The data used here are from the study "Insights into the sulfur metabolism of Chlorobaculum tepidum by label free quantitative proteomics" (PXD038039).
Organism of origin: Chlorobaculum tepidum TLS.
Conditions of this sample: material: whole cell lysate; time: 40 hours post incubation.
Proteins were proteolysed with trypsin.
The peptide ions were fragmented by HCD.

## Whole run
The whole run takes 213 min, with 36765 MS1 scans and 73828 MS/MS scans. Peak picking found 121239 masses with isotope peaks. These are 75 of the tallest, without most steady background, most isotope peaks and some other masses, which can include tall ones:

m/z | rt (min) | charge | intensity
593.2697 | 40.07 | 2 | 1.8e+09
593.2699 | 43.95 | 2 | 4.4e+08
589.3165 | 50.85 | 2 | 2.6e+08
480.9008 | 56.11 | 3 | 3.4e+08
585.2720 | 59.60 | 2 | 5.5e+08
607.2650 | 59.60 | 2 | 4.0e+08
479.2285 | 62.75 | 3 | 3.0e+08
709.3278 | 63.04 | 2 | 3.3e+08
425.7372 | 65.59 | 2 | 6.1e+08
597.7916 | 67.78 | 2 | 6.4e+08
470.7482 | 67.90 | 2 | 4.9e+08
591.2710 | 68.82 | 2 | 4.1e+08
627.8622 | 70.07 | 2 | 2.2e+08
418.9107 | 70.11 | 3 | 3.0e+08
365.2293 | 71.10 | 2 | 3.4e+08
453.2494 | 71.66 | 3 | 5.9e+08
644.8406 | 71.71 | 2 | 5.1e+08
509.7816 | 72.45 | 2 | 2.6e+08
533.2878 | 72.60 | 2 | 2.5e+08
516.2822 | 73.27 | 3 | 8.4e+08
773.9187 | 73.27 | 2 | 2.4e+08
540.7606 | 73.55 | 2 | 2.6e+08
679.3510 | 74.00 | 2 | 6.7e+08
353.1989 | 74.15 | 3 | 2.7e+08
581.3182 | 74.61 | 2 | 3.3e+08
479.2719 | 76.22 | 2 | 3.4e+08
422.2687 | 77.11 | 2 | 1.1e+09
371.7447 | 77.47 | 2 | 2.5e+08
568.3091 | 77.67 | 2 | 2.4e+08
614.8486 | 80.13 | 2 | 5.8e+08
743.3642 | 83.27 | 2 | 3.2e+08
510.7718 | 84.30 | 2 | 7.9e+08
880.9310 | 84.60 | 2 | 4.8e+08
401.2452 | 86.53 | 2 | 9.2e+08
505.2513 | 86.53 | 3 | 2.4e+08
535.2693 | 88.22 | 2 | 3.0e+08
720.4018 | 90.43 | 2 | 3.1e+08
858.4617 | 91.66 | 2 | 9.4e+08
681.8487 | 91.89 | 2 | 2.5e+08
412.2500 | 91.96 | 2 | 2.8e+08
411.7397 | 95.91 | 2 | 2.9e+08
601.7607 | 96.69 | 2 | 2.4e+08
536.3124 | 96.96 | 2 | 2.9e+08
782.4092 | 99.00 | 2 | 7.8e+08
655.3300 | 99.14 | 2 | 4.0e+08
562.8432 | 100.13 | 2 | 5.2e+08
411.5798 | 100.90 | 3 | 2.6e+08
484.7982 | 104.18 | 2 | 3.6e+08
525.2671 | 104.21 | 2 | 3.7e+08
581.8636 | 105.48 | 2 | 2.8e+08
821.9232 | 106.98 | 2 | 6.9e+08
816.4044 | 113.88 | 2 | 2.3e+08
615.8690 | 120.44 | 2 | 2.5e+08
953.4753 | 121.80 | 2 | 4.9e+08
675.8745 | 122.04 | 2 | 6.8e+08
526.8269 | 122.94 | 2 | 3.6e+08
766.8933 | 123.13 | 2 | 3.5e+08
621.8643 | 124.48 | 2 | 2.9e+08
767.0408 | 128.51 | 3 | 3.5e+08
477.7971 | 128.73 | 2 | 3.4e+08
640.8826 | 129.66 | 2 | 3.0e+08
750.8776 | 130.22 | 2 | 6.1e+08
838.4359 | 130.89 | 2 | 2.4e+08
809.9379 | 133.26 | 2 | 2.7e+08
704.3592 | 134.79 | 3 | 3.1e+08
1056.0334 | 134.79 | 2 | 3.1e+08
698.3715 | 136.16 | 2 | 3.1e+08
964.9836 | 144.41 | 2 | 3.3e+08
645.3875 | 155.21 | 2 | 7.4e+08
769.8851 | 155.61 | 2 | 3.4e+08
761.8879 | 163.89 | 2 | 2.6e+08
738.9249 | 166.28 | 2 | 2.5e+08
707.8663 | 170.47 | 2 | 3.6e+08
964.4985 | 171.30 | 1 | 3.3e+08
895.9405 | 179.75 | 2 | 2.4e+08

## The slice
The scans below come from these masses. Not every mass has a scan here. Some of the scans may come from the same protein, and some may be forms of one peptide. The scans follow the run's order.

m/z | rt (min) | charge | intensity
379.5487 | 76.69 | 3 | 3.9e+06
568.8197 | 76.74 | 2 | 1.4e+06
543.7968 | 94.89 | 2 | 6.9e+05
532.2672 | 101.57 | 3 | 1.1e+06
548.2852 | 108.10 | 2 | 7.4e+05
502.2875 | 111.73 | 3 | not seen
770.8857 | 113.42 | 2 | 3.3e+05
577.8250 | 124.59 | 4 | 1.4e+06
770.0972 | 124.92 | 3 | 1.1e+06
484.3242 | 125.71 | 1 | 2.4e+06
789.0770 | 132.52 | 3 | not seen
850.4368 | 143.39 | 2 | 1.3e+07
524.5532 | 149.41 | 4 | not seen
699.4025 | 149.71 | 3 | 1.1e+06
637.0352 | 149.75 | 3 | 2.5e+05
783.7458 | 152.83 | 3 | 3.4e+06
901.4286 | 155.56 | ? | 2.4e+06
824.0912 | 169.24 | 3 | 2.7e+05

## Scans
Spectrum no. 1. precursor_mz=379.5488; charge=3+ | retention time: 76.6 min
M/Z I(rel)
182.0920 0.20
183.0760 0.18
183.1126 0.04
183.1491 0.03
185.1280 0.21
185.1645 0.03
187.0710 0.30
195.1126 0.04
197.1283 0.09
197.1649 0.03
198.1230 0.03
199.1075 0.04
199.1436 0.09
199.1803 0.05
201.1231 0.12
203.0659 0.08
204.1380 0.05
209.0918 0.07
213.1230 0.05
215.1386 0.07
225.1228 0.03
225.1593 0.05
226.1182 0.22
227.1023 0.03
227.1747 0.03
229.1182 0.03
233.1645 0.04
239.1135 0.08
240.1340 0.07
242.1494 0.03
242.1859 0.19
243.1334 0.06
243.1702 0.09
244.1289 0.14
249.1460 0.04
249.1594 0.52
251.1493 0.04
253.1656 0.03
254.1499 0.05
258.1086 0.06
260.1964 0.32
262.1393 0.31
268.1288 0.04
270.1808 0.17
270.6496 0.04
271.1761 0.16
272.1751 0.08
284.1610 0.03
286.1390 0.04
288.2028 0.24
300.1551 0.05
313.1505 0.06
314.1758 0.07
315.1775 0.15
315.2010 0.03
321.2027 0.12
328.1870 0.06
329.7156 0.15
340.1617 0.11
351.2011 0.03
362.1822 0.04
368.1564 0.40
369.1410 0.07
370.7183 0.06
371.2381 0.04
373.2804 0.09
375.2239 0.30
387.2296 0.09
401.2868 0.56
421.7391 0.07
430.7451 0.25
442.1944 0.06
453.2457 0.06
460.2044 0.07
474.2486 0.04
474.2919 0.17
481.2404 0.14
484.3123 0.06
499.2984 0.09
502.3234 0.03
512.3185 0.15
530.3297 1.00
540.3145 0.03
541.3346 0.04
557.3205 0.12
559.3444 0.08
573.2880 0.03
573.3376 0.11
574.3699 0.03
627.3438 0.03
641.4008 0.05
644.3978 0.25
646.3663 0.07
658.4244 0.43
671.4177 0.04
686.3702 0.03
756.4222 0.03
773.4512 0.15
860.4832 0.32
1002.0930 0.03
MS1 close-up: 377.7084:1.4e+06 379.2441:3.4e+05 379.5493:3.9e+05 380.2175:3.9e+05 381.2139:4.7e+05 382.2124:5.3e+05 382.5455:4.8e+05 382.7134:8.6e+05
Possible peptides:
1. YISDKELLR - secure, 99%
From: Carotenoid isomerase, putative (CT0649, Q8KEN7)
Ions assigned: y4 (530.3297) | y3 (401.2868) | a2 (249.1594) | y5 (658.4244) | y7 (860.4832) | y7++ (430.7451) | y2 (288.2028) | y2-NH3 (271.1761) | y6 (773.4512) | y5++ (329.7156) | y4-H2O (512.3185) | y5-NH3++ (321.2027) | y6++ (387.2296) | y7-H2O++ (421.7391) | internal SDKE (460.2044) | internal KELL (484.3123) | y5-NH3 (641.4008) | y6-NH3 (756.4222)

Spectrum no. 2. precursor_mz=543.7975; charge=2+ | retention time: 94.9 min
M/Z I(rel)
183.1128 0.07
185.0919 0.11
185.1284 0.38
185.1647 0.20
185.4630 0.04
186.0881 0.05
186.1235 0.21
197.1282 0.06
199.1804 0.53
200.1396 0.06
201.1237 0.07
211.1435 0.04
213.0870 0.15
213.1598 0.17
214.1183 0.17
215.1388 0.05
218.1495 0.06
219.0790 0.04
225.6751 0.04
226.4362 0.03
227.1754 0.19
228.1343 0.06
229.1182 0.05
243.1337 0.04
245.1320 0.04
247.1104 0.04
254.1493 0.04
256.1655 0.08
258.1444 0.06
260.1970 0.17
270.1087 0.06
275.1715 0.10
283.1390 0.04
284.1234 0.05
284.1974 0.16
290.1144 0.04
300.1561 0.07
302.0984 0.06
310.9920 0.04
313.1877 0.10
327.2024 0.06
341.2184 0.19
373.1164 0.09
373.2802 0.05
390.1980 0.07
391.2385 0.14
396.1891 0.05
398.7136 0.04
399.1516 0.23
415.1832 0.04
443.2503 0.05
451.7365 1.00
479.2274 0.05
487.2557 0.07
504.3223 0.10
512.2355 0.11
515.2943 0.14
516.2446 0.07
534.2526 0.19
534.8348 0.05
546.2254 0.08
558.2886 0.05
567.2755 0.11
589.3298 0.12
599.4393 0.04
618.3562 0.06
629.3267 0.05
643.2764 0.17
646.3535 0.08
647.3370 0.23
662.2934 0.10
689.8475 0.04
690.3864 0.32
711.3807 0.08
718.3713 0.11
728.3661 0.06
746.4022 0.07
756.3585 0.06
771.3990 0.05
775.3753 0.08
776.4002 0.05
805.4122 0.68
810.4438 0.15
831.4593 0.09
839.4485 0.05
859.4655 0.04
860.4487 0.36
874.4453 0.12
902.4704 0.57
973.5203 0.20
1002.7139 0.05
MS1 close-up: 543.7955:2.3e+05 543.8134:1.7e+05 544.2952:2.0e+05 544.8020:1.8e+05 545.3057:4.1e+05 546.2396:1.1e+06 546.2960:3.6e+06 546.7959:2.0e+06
Possible peptides:
1. IAPDGEIMLK - secure, 99%
From: Long-chain-fatty-acid--CoA ligase, putative (CT1156, Q8KD98)
Ions assigned: y8++ (451.7365) | y7 (805.4122) | y8 (902.4704) | b2 (185.1284) | y6 (690.3864) | internal PDGE (399.1516) | y2 (260.1970) | internal PDGEIM (643.2764) | y3 (391.2385) | internal PDGEI (512.2355) | y4 (504.3223) | internal GEI (300.1561) | y9++ (487.2557) | internal DGE (302.0984) | internal PDG (270.1087) | internal APD (284.1234) | internal DGEI (415.1832)

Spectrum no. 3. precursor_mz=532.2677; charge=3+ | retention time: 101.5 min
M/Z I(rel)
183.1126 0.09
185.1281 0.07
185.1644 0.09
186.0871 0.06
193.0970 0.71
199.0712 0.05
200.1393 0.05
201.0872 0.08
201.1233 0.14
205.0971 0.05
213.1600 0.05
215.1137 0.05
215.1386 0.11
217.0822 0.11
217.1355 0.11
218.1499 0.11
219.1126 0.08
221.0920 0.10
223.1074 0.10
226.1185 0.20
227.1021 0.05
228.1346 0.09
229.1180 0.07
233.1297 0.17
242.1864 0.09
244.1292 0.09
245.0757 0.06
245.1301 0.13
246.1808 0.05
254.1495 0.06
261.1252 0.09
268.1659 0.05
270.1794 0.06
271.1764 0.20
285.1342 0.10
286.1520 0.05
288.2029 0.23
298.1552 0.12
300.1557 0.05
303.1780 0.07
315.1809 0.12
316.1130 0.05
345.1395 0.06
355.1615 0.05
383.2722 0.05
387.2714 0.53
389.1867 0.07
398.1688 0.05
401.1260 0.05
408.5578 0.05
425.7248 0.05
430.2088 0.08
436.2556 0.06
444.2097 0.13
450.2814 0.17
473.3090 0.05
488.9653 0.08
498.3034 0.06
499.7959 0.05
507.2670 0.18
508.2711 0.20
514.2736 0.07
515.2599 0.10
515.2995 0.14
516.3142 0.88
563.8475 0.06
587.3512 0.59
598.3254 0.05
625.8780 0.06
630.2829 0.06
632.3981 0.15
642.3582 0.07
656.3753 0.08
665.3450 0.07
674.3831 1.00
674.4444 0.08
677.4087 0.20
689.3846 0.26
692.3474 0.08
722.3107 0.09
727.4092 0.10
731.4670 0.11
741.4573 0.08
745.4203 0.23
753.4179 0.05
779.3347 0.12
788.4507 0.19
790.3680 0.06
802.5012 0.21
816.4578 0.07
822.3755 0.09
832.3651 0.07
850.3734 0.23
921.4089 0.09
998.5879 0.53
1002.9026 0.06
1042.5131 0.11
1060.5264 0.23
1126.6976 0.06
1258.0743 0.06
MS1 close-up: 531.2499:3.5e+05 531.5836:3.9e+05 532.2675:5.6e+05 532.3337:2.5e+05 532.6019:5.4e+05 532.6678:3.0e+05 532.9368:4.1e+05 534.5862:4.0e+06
Possible peptides:
1. GYWKDEAASAEVLR - secure, 99%
From: Long-chain-fatty-acid--CoA ligase, putative (CT1156, Q8KD98)
Ions assigned: y6 (674.3831) | y4 (516.3142) | a2 (193.0970) | y5 (587.3512) | y3 (387.2714) | y10 (1060.5264) | y2 (288.2029) | y7 (745.4203) | b7 (850.3734) | y2-NH3 (271.1764) | internal EV-CO (201.1233) | internal KDEA (444.2097) | internal WK (315.1809) | b6 (779.3347) | internal DE-CO (217.0822) | y10-H2O (1042.5131) | b2 (221.0920) | y7-H2O (727.4092) | internal VL-CO (185.1644) | internal KD (244.1292) | a7 (822.3755) | b8 (921.4089) | internal WKD (430.2088) | y6-H2O (656.3753) | internal EA (201.0872) | b7-H2O (832.3651) | y8 (816.4578) | internal EV (229.1180) | internal DE (245.0757) | y4-H2O (498.3034) | internal DEA (316.1130) | internal VL (213.1600) | internal AEV (300.1557)

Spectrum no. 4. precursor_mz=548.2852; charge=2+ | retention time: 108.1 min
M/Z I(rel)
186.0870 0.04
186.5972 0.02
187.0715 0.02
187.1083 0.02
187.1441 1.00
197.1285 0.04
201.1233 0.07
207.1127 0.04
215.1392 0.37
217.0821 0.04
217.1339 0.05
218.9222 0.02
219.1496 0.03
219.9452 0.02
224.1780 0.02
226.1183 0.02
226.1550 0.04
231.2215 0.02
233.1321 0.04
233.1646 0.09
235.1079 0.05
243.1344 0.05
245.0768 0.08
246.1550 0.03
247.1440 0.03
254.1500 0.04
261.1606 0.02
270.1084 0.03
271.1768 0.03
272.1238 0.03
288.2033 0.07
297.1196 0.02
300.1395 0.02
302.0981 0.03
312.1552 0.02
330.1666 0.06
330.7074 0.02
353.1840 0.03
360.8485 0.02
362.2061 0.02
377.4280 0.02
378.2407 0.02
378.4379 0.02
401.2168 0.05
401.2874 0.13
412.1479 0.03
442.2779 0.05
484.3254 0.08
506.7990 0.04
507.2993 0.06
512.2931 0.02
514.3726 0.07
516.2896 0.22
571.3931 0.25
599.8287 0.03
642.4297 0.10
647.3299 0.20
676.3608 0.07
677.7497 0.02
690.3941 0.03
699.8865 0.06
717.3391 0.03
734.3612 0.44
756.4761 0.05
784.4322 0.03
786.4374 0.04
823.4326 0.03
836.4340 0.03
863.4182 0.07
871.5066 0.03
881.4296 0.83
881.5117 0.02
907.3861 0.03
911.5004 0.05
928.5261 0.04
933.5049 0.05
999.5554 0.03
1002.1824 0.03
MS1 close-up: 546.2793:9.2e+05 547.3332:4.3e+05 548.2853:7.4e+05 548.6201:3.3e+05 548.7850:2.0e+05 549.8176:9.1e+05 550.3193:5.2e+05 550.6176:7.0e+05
Possible peptides:
1. TLFSMGNVAR - secure, 99%
From: Carotenoid isomerase, putative (CT0649, Q8KEN7)
Ions assigned: a2 (187.1441) | y8 (881.4296) | y7 (734.3612) | b2 (215.1392) | y5 (516.2896) | y6 (647.3299) | internal LF-CO (233.1646) | y8-H2O (863.4182) | internal FS (235.1079) | b2-H2O (197.1285) | internal FS-CO (207.1127) | y2 (246.1550) | y7-NH3 (717.3391) | b3 (362.2061) | internal LF (261.1606)

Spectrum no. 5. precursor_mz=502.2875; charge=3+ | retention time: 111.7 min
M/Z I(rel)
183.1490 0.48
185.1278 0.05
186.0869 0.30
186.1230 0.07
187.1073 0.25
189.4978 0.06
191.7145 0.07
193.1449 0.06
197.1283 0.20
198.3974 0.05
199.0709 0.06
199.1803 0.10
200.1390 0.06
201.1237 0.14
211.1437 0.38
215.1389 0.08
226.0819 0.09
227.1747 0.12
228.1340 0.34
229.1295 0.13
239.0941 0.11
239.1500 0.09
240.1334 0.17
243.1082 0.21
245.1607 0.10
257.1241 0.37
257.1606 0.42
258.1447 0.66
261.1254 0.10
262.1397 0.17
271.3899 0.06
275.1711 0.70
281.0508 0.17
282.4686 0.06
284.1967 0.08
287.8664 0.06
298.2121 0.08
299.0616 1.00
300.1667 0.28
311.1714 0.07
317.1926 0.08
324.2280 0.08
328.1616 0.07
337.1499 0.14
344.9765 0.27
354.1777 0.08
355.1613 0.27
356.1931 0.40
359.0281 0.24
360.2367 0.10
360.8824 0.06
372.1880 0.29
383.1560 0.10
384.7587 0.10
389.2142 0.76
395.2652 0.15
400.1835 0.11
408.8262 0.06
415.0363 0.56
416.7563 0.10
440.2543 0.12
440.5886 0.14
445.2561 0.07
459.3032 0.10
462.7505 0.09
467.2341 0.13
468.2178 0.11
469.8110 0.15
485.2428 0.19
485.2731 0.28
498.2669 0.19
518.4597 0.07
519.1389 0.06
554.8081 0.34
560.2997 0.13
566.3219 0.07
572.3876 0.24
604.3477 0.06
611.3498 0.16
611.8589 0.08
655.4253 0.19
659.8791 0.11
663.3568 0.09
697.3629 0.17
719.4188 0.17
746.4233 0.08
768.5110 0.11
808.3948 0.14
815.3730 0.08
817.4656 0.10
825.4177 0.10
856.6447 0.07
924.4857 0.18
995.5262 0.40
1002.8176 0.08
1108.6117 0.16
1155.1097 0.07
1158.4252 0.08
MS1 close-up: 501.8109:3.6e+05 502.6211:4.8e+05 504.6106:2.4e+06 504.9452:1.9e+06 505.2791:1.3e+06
Possible peptides:
1. VSPLLAVQHNLADK - secure, 99%
From: Long-chain-fatty-acid--CoA ligase, putative (CT1156, Q8KD98)
Ions assigned: y9 (995.5262) | y10++ (554.8081) | b2 (187.1073) | y9++ (498.2669) | y8 (924.4857) | y2 (262.1397) | y6 (697.3629) | y11++ (611.3498) | y10 (1108.6117) | y7-NH3 (808.3948) | y12+++ isotope (440.5886) | y5 (560.2997) | y12+++ (440.2543) | y12++ (659.8791) | y7 (825.4177) | y8++ (462.7505)

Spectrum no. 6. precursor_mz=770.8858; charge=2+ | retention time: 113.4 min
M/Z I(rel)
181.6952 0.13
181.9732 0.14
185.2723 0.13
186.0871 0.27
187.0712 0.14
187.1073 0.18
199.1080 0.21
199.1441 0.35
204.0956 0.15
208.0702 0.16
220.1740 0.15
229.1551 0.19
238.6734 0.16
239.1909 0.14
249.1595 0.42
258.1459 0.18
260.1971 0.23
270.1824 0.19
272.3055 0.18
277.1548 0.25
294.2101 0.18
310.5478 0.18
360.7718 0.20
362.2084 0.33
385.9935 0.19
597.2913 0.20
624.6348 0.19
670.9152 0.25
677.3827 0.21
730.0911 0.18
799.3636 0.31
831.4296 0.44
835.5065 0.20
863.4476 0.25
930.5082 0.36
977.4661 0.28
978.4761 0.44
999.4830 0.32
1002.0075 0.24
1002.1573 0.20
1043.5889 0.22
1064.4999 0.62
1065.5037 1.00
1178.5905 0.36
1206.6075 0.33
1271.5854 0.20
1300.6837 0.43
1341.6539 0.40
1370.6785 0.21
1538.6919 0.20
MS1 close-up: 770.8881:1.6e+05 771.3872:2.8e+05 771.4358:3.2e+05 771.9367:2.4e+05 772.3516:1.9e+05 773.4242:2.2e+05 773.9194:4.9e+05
Possible peptides:
1. AVVSNATVW[+15.9949]DTFSK - uncertain, 40%
From: Carotenoid isomerase, putative (CT0649, Q8KEN7), if the peptide is right
Ions assigned: y8 (999.4830) | y6 (799.3636) | y12 (1370.6785) | y5 (597.2913) | y11 (1271.5854) | b3 (270.1824)

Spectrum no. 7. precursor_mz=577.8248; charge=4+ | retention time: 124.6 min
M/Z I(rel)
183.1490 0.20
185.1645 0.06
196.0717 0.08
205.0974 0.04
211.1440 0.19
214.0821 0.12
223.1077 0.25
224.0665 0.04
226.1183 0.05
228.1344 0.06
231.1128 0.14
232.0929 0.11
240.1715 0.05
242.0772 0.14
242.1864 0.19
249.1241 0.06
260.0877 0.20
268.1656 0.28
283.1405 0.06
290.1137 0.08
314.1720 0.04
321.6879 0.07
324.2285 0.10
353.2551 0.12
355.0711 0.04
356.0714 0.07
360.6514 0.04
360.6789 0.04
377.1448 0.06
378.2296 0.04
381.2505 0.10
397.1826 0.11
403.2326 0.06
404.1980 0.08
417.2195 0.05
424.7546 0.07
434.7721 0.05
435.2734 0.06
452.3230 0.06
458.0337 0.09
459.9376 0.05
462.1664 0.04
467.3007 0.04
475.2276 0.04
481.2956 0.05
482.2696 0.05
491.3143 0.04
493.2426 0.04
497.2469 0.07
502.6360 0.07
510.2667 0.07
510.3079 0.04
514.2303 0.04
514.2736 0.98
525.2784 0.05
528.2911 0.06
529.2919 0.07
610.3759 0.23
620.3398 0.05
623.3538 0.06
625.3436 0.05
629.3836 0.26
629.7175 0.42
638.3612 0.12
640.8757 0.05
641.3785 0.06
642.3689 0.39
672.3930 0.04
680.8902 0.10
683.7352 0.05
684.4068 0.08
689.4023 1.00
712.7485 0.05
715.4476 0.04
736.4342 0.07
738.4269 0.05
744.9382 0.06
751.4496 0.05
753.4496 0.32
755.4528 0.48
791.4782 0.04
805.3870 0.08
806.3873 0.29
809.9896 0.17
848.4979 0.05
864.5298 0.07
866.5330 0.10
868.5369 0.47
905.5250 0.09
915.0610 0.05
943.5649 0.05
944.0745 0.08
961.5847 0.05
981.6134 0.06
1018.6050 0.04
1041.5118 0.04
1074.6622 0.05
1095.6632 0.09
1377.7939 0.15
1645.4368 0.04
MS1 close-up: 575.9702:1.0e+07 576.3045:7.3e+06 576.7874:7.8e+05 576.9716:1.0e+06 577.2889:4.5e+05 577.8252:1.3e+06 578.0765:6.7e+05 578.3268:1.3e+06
Possible peptides:
1. DGSYGPLLKPGQNILLKPQNR - secure, 99%
From: Carotenoid isomerase, putative (CT0649, Q8KEN7)
Ions assigned: y12++ (689.4023) | y4 (514.2736) | y6 (755.4528) | y7 (868.5369) | y17+++ isotope (629.7175) | y5 (642.3689) | y13++ (753.4496) | internal GPL (268.1656) | y17+++ (629.3836) | y16+++ (610.3759) | b3 (260.0877) | internal PL-CO (183.1490) | internal LK (242.1864) | internal PL (211.1440) | y14++ (809.9896) | y12 (1377.7939) | b3-H2O (242.0772) | a3 (232.0929) | internal PGQN (397.1826) | internal PLL (324.2285) | y12-NH3++ (680.8902) | internal GPLL (381.2505) | y15++ (866.5330) | y9 (1095.6632) | y17++ isotope (944.0745) | y4-NH3 (497.2469) | internal PGQNI (510.2667) | y5++ (321.6879) | y13+++ (502.6360) | y8 (981.6134) | internal PLLK (452.3230) | y4-NH3++ (249.1241) | internal PGQ (283.1405) | internal NI (228.1344) | y13-NH3++ (744.9382) | y11++ isotope (641.3785) | internal PGQNIL (623.3538) | y7++ isotope (435.2734) | internal PQ (226.1183) | y7++ (434.7721) | y17++ (943.5649) | y19+++ (712.7485) | y18+++ (683.7352) | y16++ (915.0610) | y3 (417.2195) | y6-NH3 (738.4269) | y5-NH3 (625.3436) | y12+++ (459.9376) | y11++ (640.8757) | y8++ (491.3143) | b5-H2O (462.1664) | y6++ (378.2296) | internal LKPQ (467.3007)

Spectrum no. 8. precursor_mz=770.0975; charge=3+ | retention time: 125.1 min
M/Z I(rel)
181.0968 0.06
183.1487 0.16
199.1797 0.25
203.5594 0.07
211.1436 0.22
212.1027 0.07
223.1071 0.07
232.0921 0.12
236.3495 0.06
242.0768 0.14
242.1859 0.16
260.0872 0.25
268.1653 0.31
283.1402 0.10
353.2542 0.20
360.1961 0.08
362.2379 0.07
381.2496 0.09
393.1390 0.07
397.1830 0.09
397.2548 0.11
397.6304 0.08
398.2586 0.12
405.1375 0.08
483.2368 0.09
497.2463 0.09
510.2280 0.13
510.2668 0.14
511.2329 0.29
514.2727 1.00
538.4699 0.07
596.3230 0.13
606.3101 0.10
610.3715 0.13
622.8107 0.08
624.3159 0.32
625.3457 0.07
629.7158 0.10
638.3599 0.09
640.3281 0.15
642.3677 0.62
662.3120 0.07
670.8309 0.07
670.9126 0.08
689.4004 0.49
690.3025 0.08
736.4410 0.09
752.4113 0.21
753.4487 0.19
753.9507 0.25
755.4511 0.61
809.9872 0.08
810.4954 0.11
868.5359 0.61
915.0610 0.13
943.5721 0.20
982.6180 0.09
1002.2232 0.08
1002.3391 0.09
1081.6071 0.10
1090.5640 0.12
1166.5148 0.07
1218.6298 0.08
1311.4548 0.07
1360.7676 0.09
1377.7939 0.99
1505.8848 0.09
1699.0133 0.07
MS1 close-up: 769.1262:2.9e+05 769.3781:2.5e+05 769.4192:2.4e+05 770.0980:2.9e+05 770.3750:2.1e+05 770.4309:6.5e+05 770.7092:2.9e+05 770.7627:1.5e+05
Same neutral mass as scan 7, at another charge. The peaks in common include that scan's y6, y7, y12, y12++, y13++, y14++, y16++ and y17++.
Possible peptides:
1. DGSYGPLLKPGQNILLKPQNR - secure, 99%
From: Carotenoid isomerase, putative (CT0649, Q8KEN7)
Ions assigned: y4 (514.2727) | y12 (1377.7939) | y5 (642.3677) | y7 (868.5359) | y6 (755.4511) | y12++ (689.4004) | internal GPL (268.1653) | b3 (260.0872) | y13++ isotope (753.9507) | internal PL (211.1436) | y17++ (943.5721) | y13++ (753.4487) | internal LK (242.1859) | internal PL-CO (183.1487) | b3-H2O (242.0768) | internal PGQNI (510.2668) | y16++ (915.0610) | a3 (232.0921) | y14++ isotope (810.4954) | internal PGQ (283.1402) | y13 (1505.8848) | y12-NH3 (1360.7676) | y4-NH3 (497.2463) | internal GPLL (381.2496) | internal PGQN (397.1830) | y14++ (809.9872) | b4-H2O (405.1375) | b7 (690.3025) | a7 (662.3120) | y5-NH3 (625.3457)

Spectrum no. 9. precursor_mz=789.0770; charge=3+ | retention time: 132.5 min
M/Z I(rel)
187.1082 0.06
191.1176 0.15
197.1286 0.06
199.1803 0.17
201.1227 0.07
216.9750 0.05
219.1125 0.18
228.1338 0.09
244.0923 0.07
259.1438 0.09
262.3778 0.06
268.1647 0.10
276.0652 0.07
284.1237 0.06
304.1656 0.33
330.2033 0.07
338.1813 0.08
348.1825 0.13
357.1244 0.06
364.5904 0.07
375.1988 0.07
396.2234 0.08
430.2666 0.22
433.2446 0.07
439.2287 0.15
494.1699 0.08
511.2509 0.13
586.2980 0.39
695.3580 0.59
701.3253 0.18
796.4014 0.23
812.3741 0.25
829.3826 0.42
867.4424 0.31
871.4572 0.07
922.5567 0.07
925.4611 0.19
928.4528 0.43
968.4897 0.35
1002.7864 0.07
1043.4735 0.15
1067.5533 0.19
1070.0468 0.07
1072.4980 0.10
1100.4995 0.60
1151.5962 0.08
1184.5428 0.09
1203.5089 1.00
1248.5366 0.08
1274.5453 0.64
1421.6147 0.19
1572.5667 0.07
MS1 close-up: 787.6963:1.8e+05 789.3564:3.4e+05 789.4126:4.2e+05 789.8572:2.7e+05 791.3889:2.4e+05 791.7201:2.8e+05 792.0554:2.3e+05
Possible peptides:
1. LLPGIQDATELM[+15.9949]VTATPQSHAR - probable, 90%
From: Carotenoid isomerase, putative (CT0649, Q8KEN7)
Ions assigned: y6 (695.3580) | y9 (968.4897) | y8 (867.4424) | y7 (796.4014) | y10 (1067.5533) | a2 (199.1803) | y6++ (348.1825) | internal PGIQD (511.2509) | internal LPG (268.1647) | internal PGIQ (396.2234)

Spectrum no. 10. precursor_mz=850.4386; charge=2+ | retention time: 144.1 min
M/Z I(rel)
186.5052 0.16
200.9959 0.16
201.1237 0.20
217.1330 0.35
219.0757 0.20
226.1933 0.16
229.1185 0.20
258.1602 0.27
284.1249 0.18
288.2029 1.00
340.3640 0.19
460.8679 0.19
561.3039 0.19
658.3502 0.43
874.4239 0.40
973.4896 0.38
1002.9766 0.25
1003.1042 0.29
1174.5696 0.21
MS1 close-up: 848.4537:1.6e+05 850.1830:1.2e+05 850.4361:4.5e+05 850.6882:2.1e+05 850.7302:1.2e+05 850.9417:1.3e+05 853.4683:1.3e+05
Possible peptides: unidentified

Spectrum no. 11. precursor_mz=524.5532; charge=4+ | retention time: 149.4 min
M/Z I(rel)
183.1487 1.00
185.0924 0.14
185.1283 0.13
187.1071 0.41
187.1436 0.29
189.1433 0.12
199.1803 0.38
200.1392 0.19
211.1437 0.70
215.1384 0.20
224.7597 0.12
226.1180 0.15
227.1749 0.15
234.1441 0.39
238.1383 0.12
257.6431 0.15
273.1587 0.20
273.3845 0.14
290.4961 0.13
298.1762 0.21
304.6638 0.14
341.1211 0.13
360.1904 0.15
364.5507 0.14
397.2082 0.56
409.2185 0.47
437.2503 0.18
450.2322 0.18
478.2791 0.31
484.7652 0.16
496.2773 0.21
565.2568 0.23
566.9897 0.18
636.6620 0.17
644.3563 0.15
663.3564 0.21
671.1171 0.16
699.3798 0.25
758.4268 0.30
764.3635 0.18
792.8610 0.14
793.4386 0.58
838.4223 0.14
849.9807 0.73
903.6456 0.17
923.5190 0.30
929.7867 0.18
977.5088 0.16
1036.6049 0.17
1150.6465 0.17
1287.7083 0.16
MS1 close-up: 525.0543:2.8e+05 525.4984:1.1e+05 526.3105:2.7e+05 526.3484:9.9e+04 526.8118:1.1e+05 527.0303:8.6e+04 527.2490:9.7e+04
Relative to scan 5, the neutral mass is about 590.34 Da heavier. The peaks in common include that scan's b2. Moved by the same mass, divided by the ion's charge: that scan's y5 to 1150.6465 (y10 here), y6 to 1287.7083 (y11 here), y9++ to 793.4386 (y14++ here), y10++ to 849.9807 (y15++ here).
Possible peptides:
1. VSPLLAVQHNLADKLVYSK - secure, 99%
From: Long-chain-fatty-acid--CoA ligase, putative (CT1156, Q8KD98)
Ions assigned: y15++ (849.9807) | y14++ (793.4386) | y3 (397.2082) | b2 (187.1071) | y2 (234.1441) | y8 (923.5190) | y12-H2O++ (699.3798) | internal SPL (298.1762) | y4 (496.2773) | y15+++ (566.9897) | y10 (1150.6465) | y9 (1036.6049) | y11 (1287.7083) | y11++ (644.3563)

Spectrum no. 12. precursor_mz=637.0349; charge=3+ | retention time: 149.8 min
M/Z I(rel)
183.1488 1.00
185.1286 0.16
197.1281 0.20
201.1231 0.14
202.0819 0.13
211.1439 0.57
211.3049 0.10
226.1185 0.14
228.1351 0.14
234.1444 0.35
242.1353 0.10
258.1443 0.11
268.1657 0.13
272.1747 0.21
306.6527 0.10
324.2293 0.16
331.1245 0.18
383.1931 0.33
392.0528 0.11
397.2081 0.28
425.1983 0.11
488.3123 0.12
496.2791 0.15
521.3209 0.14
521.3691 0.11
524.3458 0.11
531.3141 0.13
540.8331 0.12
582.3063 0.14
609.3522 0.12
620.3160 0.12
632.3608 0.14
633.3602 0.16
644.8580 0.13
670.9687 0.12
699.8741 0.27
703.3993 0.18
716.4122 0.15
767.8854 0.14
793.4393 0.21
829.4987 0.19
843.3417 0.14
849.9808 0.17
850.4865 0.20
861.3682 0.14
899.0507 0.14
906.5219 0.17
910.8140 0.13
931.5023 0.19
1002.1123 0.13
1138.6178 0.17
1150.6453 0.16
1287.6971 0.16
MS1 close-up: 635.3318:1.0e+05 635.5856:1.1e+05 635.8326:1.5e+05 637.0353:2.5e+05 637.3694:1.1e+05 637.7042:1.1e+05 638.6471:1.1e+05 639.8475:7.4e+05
Relative to scan 11, this peptide measures about 186.10 Da lighter. Shared peaks include scan 11's y2, y3, y4, y10, y11, y14++ and y15++.
Possible peptides:
1. PLLAVQHNLADKLVYSK - secure, 99%
From: Long-chain-fatty-acid--CoA ligase, putative (CT1156, Q8KD98)
Ions assigned: a2 (183.1488) | b2 (211.1439) | y2 (234.1444) | y3 (397.2081) | y12-NH3++ (699.8741) | y14++ (793.4393) | y15++ isotope (850.4865) | y15++ (849.9808) | y16++ (906.5219) | y11 (1287.6971) | y10 (1150.6453) | b3 (324.2293) | y4 (496.2791)

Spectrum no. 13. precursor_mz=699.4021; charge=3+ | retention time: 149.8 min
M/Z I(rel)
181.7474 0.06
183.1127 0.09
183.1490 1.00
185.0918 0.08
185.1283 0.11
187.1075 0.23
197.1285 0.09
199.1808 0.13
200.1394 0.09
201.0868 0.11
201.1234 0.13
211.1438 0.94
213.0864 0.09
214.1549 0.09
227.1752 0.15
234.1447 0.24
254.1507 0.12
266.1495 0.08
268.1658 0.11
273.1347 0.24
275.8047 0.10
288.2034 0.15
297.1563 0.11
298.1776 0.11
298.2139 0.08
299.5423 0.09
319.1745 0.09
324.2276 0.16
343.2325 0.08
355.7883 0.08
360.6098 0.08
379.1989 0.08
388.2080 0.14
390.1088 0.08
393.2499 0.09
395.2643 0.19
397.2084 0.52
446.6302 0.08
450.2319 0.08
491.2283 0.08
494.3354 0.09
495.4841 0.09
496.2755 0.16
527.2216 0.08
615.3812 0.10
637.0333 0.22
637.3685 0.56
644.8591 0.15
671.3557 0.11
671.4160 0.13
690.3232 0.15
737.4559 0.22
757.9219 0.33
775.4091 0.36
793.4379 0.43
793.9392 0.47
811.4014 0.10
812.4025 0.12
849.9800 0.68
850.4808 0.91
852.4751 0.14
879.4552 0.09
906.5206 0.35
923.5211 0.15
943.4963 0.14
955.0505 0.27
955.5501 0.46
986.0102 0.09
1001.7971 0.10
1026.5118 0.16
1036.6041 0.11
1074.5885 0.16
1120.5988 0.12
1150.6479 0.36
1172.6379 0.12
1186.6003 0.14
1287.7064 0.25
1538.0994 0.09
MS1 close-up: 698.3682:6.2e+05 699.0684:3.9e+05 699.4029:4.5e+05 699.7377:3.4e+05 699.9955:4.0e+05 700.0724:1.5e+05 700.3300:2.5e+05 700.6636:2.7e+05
Possible peptides:
1. VSPLLAVQHNLADKLVYSK isolated at M+1 - secure, 99%
From: Long-chain-fatty-acid--CoA ligase, putative (CT1156, Q8KD98)
Ions assigned: y15++ isotope (850.4808) | y15++ (849.9800) | y17+++ isotope (637.3685) | y3 (397.2084) | y14++ isotope (793.9392) | y17++ isotope (955.5501) | y14++ (793.4379) | y10 (1150.6479) | y16++ (906.5206) | y13++ (757.9219) | y17++ (955.0505) | y11 (1287.7064) | y2 (234.1447) | b2 (187.1075) | y17+++ (637.0333) | y6 (737.4559) | internal PLLA (395.2643) | internal PLL (324.2276) | y4 (496.2755) | y8 (923.5211) | y7 (852.4751) | b13-NH3++ (671.3557) | y9 (1036.6041) | internal SPL (298.1776) | internal PLLAV (494.3354) | internal LLA (298.2139) | b3-H2O (266.1495) | y3-H2O (379.1989)

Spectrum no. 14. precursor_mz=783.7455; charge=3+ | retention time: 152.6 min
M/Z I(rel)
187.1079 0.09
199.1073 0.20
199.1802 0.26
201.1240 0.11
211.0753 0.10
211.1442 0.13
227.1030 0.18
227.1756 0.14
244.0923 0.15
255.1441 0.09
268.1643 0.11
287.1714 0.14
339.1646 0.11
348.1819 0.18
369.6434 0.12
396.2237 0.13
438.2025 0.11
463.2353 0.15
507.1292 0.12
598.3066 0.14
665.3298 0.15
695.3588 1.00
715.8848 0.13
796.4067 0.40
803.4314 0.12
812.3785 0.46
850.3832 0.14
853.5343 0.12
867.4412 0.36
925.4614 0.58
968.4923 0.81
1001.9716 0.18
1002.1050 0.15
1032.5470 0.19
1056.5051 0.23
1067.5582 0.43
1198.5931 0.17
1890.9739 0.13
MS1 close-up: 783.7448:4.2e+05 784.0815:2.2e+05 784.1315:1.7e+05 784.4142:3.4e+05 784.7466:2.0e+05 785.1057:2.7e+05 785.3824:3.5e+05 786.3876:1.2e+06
Relative to scan 9, the neutral mass is about 15.99 Da lighter. Shared peaks include scan 9's y6, y6++, y7, y8, y9 and y10.
Possible peptides:
1. LLPGIQDATELMVTATPQSHAR - probable, 90%
From: Carotenoid isomerase, putative (CT0649, Q8KEN7)
Ions assigned: y6 (695.3588) | y9 (968.4923) | y10 (1067.5582) | y7 (796.4067) | y8 (867.4412) | a2 (199.1802) | internal TP (199.1073) | y6++ (348.1819) | y11 (1198.5931) | internal QD (244.0923) | y5 (598.3066) | b2 (227.1756) | internal LP (211.1442) | internal PGIQ (396.2237) | internal LPG (268.1643) | internal VT (201.1240)

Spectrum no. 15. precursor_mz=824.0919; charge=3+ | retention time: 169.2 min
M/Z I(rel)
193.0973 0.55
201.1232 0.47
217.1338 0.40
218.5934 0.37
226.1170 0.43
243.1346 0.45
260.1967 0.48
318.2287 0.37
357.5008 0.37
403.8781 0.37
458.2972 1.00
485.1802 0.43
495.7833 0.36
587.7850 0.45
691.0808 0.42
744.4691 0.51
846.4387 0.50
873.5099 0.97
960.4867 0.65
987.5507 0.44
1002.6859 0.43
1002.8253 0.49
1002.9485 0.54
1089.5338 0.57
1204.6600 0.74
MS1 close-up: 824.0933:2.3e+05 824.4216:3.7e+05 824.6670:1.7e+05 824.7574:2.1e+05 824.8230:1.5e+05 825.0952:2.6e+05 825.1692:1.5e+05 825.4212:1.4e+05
Possible peptides:
1. KFLLLEEPFSIENGM[+15.9949]M[+15.9949]TPTLK - probable, 90%
From: Long-chain-fatty-acid--CoA ligase, putative (CT1156, Q8KD98)
Ions assigned: y4 (458.2972) | b7 (873.5099) | b10 (1204.6600) | y9-CH4SO (960.4867) | y19-NH3++ (1089.5338) | b6 (744.4691) | y8-CH4SO (846.4387) | y2 (260.1967)

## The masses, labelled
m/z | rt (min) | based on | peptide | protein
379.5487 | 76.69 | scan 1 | YISDKELLR | Carotenoid isomerase, putative (Q8KEN7)
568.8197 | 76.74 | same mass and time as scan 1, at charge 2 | YISDKELLR | Carotenoid isomerase, putative (Q8KEN7)
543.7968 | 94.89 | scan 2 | IAPDGEIMLK | Long-chain-fatty-acid--CoA ligase, putative (Q8KD98)
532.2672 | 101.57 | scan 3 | GYWKDEAASAEVLR | Long-chain-fatty-acid--CoA ligase, putative (Q8KD98)
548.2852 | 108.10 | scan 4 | TLFSMGNVAR | Carotenoid isomerase, putative (Q8KEN7)
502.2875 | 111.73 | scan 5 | VSPLLAVQHNLADK | Long-chain-fatty-acid--CoA ligase, putative (Q8KD98)
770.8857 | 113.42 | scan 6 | AVVSNATVW[+15.9949]DTFSK (only a guess) | Carotenoid isomerase, putative (Q8KEN7), if the peptide is right
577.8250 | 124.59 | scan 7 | DGSYGPLLKPGQNILLKPQNR | Carotenoid isomerase, putative (Q8KEN7)
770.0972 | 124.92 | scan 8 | DGSYGPLLKPGQNILLKPQNR | Carotenoid isomerase, putative (Q8KEN7)
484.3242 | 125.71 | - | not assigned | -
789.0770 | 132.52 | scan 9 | LLPGIQDATELM[+15.9949]VTATPQSHAR | Carotenoid isomerase, putative (Q8KEN7)
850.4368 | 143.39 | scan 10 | not assigned | -
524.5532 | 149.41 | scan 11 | VSPLLAVQHNLADKLVYSK | Long-chain-fatty-acid--CoA ligase, putative (Q8KD98)
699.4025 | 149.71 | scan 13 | VSPLLAVQHNLADKLVYSK isolated at M+1 | Long-chain-fatty-acid--CoA ligase, putative (Q8KD98)
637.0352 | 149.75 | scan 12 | PLLAVQHNLADKLVYSK | Long-chain-fatty-acid--CoA ligase, putative (Q8KD98)
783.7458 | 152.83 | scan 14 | LLPGIQDATELMVTATPQSHAR | Carotenoid isomerase, putative (Q8KEN7)
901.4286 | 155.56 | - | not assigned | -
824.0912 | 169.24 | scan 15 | KFLLLEEPFSIENGM[+15.9949]M[+15.9949]TPTLK | Long-chain-fatty-acid--CoA ligase, putative (Q8KD98)

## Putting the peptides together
- Scans 1, 4, 7, 8, 9 and 14: 4 peptides of Carotenoid isomerase, putative (CT0649, Q8KEN7). These scans cover residues 172-181, 183-191, 409-430 and 436-456 of its 500 residues. Scan 6 may belong here too.
- Scans 2, 3, 5, 11, 12, 13 and 15: 6 peptides of Long-chain-fatty-acid--CoA ligase, putative (CT1156, Q8KD98). These scans cover residues 362-380, 451-460, 467-480 and 601-621 of its 649 residues.